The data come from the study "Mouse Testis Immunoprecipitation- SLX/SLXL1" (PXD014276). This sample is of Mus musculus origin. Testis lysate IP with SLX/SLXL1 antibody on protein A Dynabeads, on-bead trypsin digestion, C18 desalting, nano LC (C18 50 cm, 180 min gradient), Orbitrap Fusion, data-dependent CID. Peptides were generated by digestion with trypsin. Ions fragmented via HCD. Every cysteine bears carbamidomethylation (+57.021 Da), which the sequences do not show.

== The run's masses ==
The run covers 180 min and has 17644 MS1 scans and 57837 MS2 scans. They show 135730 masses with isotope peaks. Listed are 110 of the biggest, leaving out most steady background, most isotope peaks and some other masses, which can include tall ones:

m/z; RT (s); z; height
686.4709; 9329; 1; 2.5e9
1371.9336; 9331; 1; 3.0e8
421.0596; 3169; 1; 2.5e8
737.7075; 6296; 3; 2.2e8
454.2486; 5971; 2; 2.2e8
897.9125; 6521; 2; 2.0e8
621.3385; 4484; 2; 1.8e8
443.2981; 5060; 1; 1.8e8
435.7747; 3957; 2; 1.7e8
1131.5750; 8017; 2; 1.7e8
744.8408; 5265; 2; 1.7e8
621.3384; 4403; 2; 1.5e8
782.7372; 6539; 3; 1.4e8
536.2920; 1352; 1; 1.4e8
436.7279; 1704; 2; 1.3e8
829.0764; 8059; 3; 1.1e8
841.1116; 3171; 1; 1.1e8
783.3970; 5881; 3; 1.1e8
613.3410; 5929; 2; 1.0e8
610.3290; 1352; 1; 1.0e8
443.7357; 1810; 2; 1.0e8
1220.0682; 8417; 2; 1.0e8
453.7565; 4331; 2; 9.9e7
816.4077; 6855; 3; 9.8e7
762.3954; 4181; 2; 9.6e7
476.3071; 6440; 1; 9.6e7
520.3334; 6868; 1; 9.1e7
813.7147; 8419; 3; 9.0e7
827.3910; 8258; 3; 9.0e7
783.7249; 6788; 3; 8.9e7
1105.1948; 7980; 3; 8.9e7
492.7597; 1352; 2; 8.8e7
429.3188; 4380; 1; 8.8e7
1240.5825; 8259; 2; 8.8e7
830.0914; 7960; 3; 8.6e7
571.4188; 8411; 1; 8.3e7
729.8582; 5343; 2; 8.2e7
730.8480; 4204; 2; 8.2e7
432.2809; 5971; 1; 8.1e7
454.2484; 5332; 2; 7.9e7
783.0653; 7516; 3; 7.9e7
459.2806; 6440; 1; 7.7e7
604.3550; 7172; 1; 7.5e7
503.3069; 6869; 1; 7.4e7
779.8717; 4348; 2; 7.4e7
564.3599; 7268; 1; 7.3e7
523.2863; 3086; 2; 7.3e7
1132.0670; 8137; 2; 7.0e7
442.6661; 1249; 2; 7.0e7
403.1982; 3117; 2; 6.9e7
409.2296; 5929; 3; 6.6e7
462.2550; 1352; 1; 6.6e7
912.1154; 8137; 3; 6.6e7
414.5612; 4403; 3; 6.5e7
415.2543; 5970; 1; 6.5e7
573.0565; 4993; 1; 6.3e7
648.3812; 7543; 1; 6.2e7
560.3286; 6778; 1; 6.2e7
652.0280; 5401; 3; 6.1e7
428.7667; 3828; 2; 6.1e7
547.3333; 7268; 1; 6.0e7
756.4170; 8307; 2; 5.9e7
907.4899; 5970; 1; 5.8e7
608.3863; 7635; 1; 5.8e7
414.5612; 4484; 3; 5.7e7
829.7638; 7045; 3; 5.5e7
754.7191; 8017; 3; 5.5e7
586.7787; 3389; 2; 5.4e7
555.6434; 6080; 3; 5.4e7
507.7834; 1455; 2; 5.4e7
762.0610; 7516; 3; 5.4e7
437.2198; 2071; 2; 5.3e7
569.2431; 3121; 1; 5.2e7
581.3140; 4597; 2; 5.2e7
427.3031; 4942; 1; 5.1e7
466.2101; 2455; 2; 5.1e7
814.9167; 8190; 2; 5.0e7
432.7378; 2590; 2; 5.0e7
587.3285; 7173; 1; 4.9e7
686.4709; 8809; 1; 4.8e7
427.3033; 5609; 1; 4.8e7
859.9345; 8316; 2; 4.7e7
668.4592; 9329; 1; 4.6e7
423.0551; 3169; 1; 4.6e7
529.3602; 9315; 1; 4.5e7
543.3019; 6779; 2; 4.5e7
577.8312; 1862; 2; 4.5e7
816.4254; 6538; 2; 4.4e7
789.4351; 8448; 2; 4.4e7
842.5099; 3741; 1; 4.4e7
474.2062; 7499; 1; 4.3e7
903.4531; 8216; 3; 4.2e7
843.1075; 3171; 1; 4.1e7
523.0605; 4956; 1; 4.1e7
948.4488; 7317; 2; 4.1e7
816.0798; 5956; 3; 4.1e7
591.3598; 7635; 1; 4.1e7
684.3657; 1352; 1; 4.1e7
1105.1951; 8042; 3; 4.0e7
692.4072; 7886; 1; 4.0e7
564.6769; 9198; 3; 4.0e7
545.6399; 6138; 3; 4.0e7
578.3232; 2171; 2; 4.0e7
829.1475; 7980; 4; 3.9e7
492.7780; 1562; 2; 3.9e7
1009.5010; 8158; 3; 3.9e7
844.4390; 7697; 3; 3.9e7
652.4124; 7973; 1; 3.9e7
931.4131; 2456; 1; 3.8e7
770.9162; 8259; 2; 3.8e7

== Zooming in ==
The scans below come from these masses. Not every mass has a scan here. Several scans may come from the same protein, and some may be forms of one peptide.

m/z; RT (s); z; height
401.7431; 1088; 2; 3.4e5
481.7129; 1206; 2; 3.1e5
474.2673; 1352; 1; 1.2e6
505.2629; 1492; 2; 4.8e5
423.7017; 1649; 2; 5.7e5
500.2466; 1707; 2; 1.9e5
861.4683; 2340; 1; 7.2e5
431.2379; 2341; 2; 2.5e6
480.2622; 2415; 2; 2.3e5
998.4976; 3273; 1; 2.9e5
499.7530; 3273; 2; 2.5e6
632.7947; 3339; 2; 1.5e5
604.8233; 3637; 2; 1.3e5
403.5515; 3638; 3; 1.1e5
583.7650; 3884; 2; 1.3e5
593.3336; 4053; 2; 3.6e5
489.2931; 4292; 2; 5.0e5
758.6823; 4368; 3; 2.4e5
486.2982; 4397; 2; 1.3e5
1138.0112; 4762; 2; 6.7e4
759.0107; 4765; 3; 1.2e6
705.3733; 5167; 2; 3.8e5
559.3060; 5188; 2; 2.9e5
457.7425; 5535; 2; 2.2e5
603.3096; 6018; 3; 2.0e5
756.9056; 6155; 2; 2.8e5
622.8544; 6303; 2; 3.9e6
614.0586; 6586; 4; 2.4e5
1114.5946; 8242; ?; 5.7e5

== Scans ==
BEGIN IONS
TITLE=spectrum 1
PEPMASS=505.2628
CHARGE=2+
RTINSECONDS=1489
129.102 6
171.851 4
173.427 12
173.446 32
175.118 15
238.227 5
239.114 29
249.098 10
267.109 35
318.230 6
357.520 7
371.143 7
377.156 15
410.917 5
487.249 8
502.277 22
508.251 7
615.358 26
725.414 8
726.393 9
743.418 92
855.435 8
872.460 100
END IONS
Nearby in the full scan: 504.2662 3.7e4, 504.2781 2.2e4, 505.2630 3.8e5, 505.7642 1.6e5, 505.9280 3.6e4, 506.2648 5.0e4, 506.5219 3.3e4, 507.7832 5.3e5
Annotated peaks:
mz,ion
175.118,y(1) +R
502.277,y(4) +QAQ
615.358,y(5) +L
743.418,y(6) +Q
872.460,y(7) +E
267.109,b(2) +HE
508.251,b(4) +QL
726.393,y(6)-NH3
855.435,y(7)-NH3
249.098,b(2)-H2O
377.156,b(3)-H2O
239.114,a(2)
Best match: HEQLQAQR (0.99)
From: Coiled-coil domain-containing protein 88B (Ccdc88b, Q4QRL3)

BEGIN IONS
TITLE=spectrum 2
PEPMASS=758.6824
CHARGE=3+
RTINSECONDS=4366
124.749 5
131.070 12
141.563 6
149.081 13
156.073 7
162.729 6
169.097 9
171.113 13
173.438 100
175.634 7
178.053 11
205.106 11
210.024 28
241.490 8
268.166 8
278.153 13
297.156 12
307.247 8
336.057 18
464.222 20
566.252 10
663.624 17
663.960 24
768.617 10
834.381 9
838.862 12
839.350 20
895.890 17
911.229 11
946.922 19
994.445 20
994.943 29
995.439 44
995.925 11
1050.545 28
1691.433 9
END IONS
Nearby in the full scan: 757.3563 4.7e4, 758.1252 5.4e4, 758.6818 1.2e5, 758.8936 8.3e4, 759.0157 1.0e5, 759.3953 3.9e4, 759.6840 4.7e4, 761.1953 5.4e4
Annotated peaks:
mz,ion
278.153,y(2) +MK
464.222,y(4) +GE
994.445,y(8)
566.252,y(9)++ +H
838.862,y(14)++
895.890,y(15)++ +N
994.943,y(17)++ +PT
131.070,y(2)-NH3++
169.097,b(2)-H2O
268.166,b(3)-H2O
995.439,y(17)++ iso1
Best match: VSVPTNGQCSLHCEQIGEMK (0.90)
From: CDK5 regulatory subunit-associated protein 2 (Cdk5rap2, Q8K389)

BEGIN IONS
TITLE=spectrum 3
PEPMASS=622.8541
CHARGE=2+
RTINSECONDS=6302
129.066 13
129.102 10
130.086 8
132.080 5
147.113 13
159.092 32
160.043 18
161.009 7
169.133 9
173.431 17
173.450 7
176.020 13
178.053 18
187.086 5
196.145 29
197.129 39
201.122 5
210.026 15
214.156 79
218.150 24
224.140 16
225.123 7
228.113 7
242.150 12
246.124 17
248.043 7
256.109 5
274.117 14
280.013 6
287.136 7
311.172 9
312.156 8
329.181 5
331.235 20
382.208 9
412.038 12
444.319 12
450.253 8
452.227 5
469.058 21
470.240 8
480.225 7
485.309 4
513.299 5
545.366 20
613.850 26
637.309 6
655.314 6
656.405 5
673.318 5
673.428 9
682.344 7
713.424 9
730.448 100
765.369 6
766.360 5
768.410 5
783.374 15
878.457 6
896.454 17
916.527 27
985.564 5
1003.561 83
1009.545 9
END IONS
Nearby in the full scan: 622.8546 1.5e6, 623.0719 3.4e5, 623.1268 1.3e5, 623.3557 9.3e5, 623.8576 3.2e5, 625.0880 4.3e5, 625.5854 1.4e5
Annotated peaks:
mz,ion
147.113,y(1) +K
218.150,y(2) +A
331.235,y(3) +L
444.319,y(4) +L
545.366,y(5) +T
673.428,y(6) +Q
730.448,y(7) +G
916.527,y(8) +W
1003.561,y(9) +S
242.150,b(2) +QI
329.181,b(3) +S
129.102,y(1)-H2O
130.086,y(1)-NH3
201.122,y(2)-NH3
656.405,y(6)-NH3
713.424,y(7)-NH3
450.253,y(8)-NH3++
224.140,b(2)-H2O
225.123,b(2)-NH3
311.172,b(3)-H2O
312.156,b(3)-NH3
783.374,b(7)-H2O
1009.545,b(9)-H2O
214.156,a(2)
613.850,p-H2O++
246.124,internal SW-CO
256.109,internal SW-H2O
274.117,internal SW
287.136,internal GQT
159.092,immonium W
Best match: QISWGQTLLAK (0.99)
From: CDK5 regulatory subunit-associated protein 2 (Cdk5rap2, Q8K389)

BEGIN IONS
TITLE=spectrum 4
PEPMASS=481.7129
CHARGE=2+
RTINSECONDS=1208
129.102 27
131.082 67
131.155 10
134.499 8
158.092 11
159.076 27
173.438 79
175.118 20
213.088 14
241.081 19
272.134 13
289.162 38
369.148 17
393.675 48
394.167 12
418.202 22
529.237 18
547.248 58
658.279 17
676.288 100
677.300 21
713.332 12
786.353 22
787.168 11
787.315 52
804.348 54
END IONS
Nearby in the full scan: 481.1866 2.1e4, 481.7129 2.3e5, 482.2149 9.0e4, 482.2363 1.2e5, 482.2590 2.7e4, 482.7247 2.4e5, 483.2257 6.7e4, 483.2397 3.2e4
Annotated peaks:
mz,ion
175.118,y(1) +R
289.162,y(2) +N
418.202,y(3) +E
547.248,y(4) +E
676.288,y(5) +E
804.348,y(6) +Q
159.076,b(2) +SA
158.092,y(1)-NH3
272.134,y(2)-NH3
529.237,y(4)-H2O
658.279,y(5)-H2O
787.315,y(6)-NH3
393.675,y(6)-H2O++
394.167,y(6)-NH3++
131.082,a(2)
Best match: SAQEEENR (0.99)
From: Coiled-coil domain-containing protein 88B (Ccdc88b, Q4QRL3)

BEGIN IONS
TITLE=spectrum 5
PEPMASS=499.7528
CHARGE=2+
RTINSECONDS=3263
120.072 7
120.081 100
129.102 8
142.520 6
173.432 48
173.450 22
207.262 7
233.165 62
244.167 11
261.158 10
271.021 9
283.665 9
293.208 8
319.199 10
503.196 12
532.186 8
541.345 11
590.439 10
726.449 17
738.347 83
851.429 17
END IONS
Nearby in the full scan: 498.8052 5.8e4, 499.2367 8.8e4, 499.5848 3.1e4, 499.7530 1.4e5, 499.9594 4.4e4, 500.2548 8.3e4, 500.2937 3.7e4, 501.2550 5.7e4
Annotated peaks:
mz,ion
319.199,y(3) +TAK
738.347,y(7)
851.429,y(8) +L
261.158,b(2) +FL
129.102,y(1)-H2O
233.165,a(2)
120.081,immonium F
Best match: FLSSMNTAK (0.90)
From: CDK5 regulatory subunit-associated protein 2 (Cdk5rap2, Q8K389)

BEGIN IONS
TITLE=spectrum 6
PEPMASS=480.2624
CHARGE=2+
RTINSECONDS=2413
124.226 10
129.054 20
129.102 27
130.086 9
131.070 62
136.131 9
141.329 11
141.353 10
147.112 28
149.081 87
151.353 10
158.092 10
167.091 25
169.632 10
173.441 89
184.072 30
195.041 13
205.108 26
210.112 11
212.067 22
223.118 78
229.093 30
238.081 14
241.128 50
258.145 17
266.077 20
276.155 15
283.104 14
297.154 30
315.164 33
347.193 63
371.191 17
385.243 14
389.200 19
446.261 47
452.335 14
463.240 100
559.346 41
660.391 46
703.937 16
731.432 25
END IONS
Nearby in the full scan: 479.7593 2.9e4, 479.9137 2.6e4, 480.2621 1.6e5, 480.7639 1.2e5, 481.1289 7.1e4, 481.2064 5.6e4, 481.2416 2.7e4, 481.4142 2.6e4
Annotated peaks:
mz,ion
147.112,y(1) +K
276.155,y(2) +E
347.193,y(3) +A
446.261,y(4) +V
559.346,y(5) +L
660.391,y(6) +T
731.432,y(7) +A
229.093,b(2) +NN
129.102,y(1)-H2O
130.086,y(1)-NH3
258.145,y(2)-H2O
212.067,b(2)-NH3
283.104,b(3)-NH3
385.243,internal ATLV
Best match: NNATLVAEK (0.99)
From: Coiled-coil domain-containing protein 88B (Ccdc88b, Q4QRL3)

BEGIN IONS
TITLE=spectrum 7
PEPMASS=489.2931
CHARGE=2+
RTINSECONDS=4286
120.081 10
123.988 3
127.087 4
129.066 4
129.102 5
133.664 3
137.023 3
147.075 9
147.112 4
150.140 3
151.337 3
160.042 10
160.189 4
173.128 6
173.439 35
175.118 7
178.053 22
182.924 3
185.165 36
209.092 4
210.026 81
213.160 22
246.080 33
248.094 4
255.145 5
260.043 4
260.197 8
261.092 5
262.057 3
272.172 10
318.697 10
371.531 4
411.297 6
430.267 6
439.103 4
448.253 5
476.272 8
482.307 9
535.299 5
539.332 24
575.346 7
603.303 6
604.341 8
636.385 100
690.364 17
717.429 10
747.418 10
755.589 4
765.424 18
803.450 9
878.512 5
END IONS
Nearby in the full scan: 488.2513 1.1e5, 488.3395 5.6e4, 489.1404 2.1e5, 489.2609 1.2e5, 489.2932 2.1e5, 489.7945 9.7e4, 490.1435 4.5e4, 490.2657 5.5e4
Annotated peaks:
mz,ion
175.118,y(1) +R
272.172,y(2) +P
482.307,y(4) +PL
539.332,y(5) +G
636.385,y(6) +P
318.697,y(6)++
765.424,y(7) +E
878.512,y(8) +L
213.160,b(2) +VL
255.145,y(2)-NH3
747.418,y(7)-H2O
185.165,a(2)
Best match: VLEPGPLPR (0.99)
From: Coiled-coil domain-containing protein 88B (Ccdc88b, Q4QRL3)

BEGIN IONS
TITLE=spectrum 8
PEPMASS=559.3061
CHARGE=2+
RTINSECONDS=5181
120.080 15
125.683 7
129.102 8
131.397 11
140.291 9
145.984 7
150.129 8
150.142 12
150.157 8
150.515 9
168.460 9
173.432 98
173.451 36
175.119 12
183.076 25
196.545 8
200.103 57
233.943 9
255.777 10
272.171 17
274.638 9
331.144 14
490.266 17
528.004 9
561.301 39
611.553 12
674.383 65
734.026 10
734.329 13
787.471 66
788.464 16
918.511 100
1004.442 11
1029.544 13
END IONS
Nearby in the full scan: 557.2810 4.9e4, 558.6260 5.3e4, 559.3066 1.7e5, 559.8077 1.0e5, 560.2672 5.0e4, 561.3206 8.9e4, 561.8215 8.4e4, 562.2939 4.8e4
Annotated peaks:
mz,ion
175.119,y(1) +R
490.266,y(4) +EVS
561.301,y(5) +A
674.383,y(6) +L
787.471,y(7) +L
918.511,y(8) +M
200.103,b(2) +AQ
331.144,b(3) +M
1029.544,y(9)-NH3
183.076,b(2)-NH3
Best match: AQMLLAEVSR (0.99)
From: Coiled-coil domain-containing protein 88B (Ccdc88b, Q4QRL3)

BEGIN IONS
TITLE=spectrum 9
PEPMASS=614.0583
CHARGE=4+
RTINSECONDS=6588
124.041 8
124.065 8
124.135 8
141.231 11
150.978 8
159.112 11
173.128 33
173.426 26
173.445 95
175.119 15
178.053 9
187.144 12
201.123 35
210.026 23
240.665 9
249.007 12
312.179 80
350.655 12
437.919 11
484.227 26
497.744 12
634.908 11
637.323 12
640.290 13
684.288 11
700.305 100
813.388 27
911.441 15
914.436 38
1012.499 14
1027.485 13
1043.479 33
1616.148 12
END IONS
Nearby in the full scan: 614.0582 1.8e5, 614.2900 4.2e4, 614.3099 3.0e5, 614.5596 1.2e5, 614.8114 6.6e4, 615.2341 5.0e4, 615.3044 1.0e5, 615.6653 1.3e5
Annotated peaks:
mz,ion
175.119,y(1) +R
312.179,y(2) +H
484.227,y(4) +GD
700.305,y(6) +SE
350.655,y(6)++
813.388,y(7) +I
914.436,y(8) +T
1043.479,y(9) +E
201.123,b(2) +LS
173.128,a(2)
Best match: LSVTGIMGHSVQTVETISEGDHR (0.90)
From: Gem-associated protein 6 (Gemin6, Q9CX53)

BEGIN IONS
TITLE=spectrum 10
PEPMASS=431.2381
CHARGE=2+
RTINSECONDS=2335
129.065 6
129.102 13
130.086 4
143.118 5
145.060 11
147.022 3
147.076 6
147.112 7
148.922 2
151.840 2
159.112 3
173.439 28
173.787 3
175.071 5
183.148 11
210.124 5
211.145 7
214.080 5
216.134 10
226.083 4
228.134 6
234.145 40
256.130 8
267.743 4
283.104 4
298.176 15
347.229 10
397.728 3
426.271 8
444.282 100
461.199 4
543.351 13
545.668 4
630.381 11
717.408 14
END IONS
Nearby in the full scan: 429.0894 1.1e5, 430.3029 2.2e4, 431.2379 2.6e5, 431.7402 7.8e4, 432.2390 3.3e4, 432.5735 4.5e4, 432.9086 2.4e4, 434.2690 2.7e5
Annotated peaks:
mz,ion
147.112,y(1) +K
234.145,y(2) +S
347.229,y(3) +L
444.282,y(4) +P
543.351,y(5) +V
630.381,y(6) +S
717.408,y(7) +S
145.060,b(2) +GS
129.102,y(1)-H2O
130.086,y(1)-NH3
216.134,y(2)-H2O
426.271,y(4)-H2O
214.080,b(3)-H2O
147.076,internal SS-CO
175.071,internal SS
183.148,internal PL-CO
211.145,internal PL
298.176,internal PLS
Best match: GSSSVPLSK (0.99)
From: CDK5 regulatory subunit-associated protein 2 (Cdk5rap2, Q8K389)

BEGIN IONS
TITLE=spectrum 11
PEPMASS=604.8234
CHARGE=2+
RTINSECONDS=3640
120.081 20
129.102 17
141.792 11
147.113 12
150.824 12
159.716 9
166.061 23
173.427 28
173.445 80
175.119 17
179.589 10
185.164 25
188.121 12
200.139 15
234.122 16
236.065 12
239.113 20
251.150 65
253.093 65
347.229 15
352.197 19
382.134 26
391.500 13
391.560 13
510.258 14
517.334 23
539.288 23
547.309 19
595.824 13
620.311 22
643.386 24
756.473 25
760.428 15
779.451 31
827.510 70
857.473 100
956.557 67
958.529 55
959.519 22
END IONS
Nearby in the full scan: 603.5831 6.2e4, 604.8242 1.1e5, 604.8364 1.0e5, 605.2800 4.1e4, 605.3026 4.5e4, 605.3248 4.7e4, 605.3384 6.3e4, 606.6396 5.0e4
Annotated peaks:
mz,ion
175.119,y(1) +R
643.386,y(5)
756.473,y(6) +L
827.510,y(7) +A
956.557,y(8) +E
547.309,y(9)++ +H
253.093,b(2) +DH
382.134,b(3) +E
595.824,p-H2O++
Best match: DHEALVQLQR (0.99)
From: Coiled-coil domain-containing protein 88B (Ccdc88b, Q4QRL3)
Probable second peptide in the scan: LHTPQDGLSLK (2+, m/z 604.84): y(1) 147.113, b(2) 251.150, y(3) 347.229, b(3) 352.197, y(5) 517.334, y(8) 857.473

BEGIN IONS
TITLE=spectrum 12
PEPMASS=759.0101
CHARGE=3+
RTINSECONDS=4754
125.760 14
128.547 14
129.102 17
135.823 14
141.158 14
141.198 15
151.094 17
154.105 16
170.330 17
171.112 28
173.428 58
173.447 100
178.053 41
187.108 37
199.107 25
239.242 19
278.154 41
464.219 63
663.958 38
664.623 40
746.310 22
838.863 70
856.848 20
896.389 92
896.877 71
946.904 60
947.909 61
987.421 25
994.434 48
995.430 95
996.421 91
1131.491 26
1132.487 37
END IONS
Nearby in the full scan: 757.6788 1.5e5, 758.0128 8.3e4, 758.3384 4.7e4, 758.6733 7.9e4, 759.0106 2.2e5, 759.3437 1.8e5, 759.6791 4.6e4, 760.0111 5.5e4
Against scan 2, the neutral mass is about 0.98 Da heavier. Recurring here: that scan's y(2), y(4), y(8) and y(14)++. Shifted by that mass, divided by the ion's charge: that scan's y(15)++ to 896.389, y(17)++ to 995.430.
Annotated peaks:
mz,ion
278.154,y(2) +MK
464.219,y(4) +GE
994.434,y(8)
1131.491,y(9) +H
838.863,y(14)++
896.389,y(15)++ +N(+0.98)
946.904,y(16)++ +T
995.430,y(17)++ +P
663.958,y(17)+++
187.108,b(2) +VS
129.102,y(1)-H2O
171.112,internal IG
199.107,internal PT
1132.487,y(9) iso1
Best match: VSVPTN(+0.98)GQCSLHCEQIGEMK (0.98)
From: CDK5 regulatory subunit-associated protein 2 (Cdk5rap2, Q8K389)

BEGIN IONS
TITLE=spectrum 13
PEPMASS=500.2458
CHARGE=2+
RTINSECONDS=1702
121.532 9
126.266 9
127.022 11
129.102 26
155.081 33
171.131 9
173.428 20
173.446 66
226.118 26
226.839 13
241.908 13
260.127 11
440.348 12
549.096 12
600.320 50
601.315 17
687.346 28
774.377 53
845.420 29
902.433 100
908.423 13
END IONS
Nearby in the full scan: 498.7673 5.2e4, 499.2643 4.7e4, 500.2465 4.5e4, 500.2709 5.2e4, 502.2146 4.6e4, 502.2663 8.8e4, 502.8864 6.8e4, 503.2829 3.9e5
Annotated peaks:
mz,ion
260.127,y(3) +PGS
600.320,y(6) +PSR
687.346,y(7) +S
774.377,y(8) +S
845.420,y(9) +A
902.433,y(10) +G
155.081,b(2) +PG
226.118,b(3) +A
Best match: PGASSPSRPGS (0.99)
From: CDK5 regulatory subunit-associated protein 2 (Cdk5rap2, Q8K389)

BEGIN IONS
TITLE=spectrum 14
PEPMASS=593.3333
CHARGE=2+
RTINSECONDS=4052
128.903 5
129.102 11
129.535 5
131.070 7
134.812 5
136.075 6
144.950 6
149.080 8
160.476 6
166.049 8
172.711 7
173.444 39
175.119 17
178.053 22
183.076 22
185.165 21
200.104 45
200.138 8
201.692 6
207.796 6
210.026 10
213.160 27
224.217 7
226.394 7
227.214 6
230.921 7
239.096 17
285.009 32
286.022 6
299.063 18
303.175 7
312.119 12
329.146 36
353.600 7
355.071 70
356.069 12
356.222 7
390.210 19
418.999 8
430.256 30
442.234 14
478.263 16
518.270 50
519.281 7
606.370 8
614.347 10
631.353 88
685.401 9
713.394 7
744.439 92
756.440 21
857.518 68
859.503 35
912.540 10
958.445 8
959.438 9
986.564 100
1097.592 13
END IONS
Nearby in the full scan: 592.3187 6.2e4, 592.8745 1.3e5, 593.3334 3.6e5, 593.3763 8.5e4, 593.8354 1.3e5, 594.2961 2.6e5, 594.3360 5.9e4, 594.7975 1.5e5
Annotated peaks:
mz,ion
175.119,y(1) +R
303.175,y(2) +Q
390.210,y(3) +S
518.270,y(4) +Q
631.353,y(5) +L
744.439,y(6) +L
857.518,y(7) +L
986.564,y(8) +E
200.104,b(2) +AQ
329.146,b(3) +E
442.234,b(4) +L
1097.592,y(9)-NH3
183.076,b(2)-NH3
312.119,b(3)-NH3
Best match: AQELLLQSQR (0.99)
From: Coiled-coil domain-containing protein 88B (Ccdc88b, Q4QRL3)

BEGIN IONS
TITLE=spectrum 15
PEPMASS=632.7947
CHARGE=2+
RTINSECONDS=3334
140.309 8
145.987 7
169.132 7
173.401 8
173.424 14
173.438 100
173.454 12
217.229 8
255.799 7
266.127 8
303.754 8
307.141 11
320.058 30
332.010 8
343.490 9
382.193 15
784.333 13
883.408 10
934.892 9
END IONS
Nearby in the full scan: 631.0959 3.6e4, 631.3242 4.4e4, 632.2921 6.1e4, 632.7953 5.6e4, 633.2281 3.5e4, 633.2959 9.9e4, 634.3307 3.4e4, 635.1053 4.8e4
Annotated peaks:
mz,ion
307.141,y(2) +CK
784.333,y(7)
883.408,y(8) +V
382.193,b(3) +LMH
Best match: LMHVFASGDCK (0.90)
From: Gem-associated protein 6 (Gemin6, Q9CX53)

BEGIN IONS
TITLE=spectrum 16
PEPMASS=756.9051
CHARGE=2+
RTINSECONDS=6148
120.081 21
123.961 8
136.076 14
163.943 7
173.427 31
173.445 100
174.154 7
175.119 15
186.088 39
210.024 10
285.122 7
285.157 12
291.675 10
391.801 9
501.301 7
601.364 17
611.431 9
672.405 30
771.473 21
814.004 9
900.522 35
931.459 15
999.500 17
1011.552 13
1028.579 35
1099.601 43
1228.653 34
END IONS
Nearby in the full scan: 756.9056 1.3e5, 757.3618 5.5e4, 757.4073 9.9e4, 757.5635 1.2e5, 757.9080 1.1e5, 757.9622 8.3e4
Annotated peaks:
mz,ion
175.119,y(1) +R
601.364,y(5)
672.405,y(6) +A
771.473,y(7) +V
900.522,y(8) +E
1028.579,y(9) +Q
1099.601,y(10) +A
1228.653,y(11) +E
186.088,b(2) +AN
285.157,b(3) +V
1011.552,y(9)-NH3
Best match: ANVEAQEVALLAER (0.99)
From: Coiled-coil domain-containing protein 88B (Ccdc88b, Q4QRL3)

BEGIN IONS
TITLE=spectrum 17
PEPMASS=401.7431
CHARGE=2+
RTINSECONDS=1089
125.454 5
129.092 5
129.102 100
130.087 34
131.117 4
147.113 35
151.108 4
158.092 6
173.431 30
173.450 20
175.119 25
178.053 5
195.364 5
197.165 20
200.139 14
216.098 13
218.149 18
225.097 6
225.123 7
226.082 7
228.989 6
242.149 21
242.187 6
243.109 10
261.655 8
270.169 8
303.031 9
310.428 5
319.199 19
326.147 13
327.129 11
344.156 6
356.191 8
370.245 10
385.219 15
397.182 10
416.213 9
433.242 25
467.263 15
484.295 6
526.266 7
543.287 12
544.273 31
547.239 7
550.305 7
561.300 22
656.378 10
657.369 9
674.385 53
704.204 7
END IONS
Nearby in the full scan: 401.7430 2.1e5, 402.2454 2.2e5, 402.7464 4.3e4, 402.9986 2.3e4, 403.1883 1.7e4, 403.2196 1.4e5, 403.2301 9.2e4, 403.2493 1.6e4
Annotated peaks:
mz,ion
147.113,y(1) +K
218.149,y(2) +A
319.199,y(3) +T
433.242,y(4) +N
561.300,y(5) +Q
674.385,y(6) +L
242.187,b(2) +KL
370.245,b(3) +Q
484.295,b(4) +N
656.378,b(6) +TA
129.102,y(1)-H2O
130.087,y(1)-NH3
200.139,y(2)-H2O
416.213,y(4)-NH3
543.287,y(5)-H2O
544.273,y(5)-NH3
467.263,b(4)-NH3
216.098,internal NT
242.149,internal LQ
243.109,internal QN
326.147,internal QNT-H2O
344.156,internal QNT
Best match: KLQNTAK (0.99)
From: CDK5 regulatory subunit-associated protein 2 (Cdk5rap2, Q8K389)

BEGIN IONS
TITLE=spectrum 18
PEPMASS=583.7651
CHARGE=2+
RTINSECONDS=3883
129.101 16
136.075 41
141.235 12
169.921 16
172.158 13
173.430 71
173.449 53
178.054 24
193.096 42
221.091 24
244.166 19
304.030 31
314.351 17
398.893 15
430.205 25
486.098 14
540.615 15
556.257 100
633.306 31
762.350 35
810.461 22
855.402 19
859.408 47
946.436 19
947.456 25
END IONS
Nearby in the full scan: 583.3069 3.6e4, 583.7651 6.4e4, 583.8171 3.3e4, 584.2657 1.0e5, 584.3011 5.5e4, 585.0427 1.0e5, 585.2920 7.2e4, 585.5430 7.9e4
Annotated peaks:
mz,ion
633.306,y(5)
762.350,y(6) +E
859.408,y(7) +P
430.205,y(7)++
946.436,y(8) +S
221.091,b(2) +GY
129.101,y(1)-H2O
193.096,a(2)
136.075,immonium Y
Best match: GYSPEDLEEK (0.90)
From: Gem-associated protein 6 (Gemin6, Q9CX53)

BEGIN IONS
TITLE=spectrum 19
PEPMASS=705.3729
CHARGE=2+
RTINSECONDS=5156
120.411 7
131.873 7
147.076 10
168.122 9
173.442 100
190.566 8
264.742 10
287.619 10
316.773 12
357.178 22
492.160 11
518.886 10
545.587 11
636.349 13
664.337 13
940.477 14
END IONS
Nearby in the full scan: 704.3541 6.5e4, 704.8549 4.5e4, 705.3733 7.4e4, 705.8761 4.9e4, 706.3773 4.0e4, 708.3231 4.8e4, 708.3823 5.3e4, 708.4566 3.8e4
Annotated peaks:
mz,ion
147.076,y(1) +Q
940.477,y(9)
357.178,b(3) +IQD
Best match: IQDLIQGHLSASQ (0.65)
From: Gem-associated protein 6 (Gemin6, Q9CX53), if the peptide is right

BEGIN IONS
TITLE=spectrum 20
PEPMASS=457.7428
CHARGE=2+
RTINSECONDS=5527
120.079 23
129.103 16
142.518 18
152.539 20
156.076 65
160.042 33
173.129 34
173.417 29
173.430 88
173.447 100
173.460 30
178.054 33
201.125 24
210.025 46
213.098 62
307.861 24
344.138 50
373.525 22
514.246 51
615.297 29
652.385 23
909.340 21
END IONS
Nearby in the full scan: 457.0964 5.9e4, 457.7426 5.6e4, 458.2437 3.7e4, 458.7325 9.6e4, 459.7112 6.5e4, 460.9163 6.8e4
Annotated peaks:
mz,ion
156.076,y(1) +H
213.098,y(2) +G
344.138,y(3) +M
514.246,y(5) +GI
615.297,y(6) +T
201.125,b(2) +LS
173.129,a(2)
Best match: LSVTGIMGH (0.99)
From: Gem-associated protein 6 (Gemin6, Q9CX53)

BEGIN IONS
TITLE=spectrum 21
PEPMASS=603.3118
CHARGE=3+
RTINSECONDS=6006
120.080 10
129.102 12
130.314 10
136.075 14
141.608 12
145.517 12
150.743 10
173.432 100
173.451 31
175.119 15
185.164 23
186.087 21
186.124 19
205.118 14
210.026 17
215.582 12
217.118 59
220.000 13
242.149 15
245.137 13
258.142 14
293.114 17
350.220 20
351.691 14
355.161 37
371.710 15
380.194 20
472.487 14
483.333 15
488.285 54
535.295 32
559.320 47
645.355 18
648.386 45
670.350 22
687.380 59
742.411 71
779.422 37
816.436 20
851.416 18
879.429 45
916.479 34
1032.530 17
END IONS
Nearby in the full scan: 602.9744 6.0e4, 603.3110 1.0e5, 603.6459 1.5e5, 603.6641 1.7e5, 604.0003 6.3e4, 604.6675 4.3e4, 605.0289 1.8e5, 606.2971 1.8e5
Annotated peaks:
mz,ion
175.119,y(1) +R
488.285,y(4) +ALE
559.320,y(5) +A
687.380,y(6) +Q
816.436,y(7) +E
380.194,b(3) +LEH
879.429,b(7)
670.350,y(6)-NH3
Best match: LEHLQEELEQAALER (0.99)
From: Coiled-coil domain-containing protein 88B (Ccdc88b, Q4QRL3)

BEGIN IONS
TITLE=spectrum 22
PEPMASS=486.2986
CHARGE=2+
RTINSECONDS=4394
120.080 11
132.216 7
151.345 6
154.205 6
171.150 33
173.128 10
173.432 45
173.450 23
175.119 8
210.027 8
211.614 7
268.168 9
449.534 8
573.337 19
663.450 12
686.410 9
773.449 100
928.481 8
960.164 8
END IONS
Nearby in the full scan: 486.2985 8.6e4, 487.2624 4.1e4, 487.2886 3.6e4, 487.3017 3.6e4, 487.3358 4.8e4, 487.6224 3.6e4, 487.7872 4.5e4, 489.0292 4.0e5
Annotated peaks:
mz,ion
175.119,y(1) +R
573.337,y(5)
686.410,y(6) +L
773.449,y(7) +S
268.168,b(3)-H2O
171.150,a(2)
Best match: VVSLSTPIR (0.99)
From: Testis-specific Y-encoded-like protein 4 (Tspyl4, Q8VD63)

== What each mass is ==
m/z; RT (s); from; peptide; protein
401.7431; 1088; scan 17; KLQNTAK; Cdk5rap2
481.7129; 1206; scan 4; SAQEEENR; Ccdc88b
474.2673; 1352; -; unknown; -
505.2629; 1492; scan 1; HEQLQAQR; Ccdc88b
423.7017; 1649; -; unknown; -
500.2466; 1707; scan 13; PGASSPSRPGS; Cdk5rap2
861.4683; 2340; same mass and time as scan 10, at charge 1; GSSSVPLSK; Cdk5rap2
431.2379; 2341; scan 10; GSSSVPLSK; Cdk5rap2
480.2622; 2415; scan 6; NNATLVAEK; Ccdc88b
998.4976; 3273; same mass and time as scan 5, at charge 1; FLSSMNTAK; Cdk5rap2
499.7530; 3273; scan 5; FLSSMNTAK; Cdk5rap2
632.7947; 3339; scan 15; LMHVFASGDCK; Gemin6
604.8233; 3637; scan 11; DHEALVQLQR; Ccdc88b
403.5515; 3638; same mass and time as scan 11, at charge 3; DHEALVQLQR; Ccdc88b
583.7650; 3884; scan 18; GYSPEDLEEK; Gemin6
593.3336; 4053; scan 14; AQELLLQSQR; Ccdc88b
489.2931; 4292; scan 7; VLEPGPLPR; Ccdc88b
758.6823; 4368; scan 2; VSVPTNGQCSLHCEQIGEMK; Cdk5rap2
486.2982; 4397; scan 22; VVSLSTPIR; Tspyl4
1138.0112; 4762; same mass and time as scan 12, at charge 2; VSVPTN(+0.98)GQCSLHCEQIGEMK; Cdk5rap2
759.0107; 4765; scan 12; VSVPTN(+0.98)GQCSLHCEQIGEMK; Cdk5rap2
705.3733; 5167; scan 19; IQDLIQGHLSASQ (uncertain); Gemin6, if the peptide is right
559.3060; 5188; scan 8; AQMLLAEVSR; Ccdc88b
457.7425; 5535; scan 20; LSVTGIMGH; Gemin6
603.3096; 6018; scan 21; LEHLQEELEQAALER; Ccdc88b
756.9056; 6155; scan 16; ANVEAQEVALLAER; Ccdc88b
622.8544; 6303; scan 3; QISWGQTLLAK; Cdk5rap2
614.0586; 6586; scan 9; LSVTGIMGHSVQTVETISEGDHR; Gemin6
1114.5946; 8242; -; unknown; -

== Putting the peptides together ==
- Scans 1, 4, 6, 7, 8, 11, 14, 16 and 21: 9 peptides of Coiled-coil domain-containing protein 88B (Ccdc88b, Q4QRL3). These scans cover residues 893-907, 991-999, 1020-1029, 1082-1091, 1125-1146, 1173-1182, 1241-1248 and 1306-1314 of its 1481 residues.
- Scans 2, 3, 5, 10, 12, 13 and 17: 6 peptides of CDK5 regulatory subunit-associated protein 2 (Cdk5rap2, Q8K389). These scans cover residues 1669-1679, 1699-1716, 1732-1751, 1767-1773 and 1812-1822 of its 1822 residues.
- Scans 9, 15, 18 and 20: 4 peptides of Gem-associated protein 6 (Gemin6, Q9CX53). These scans cover residues 54-76 and 81-101 of its 166 residues. Scan 19 may belong here too.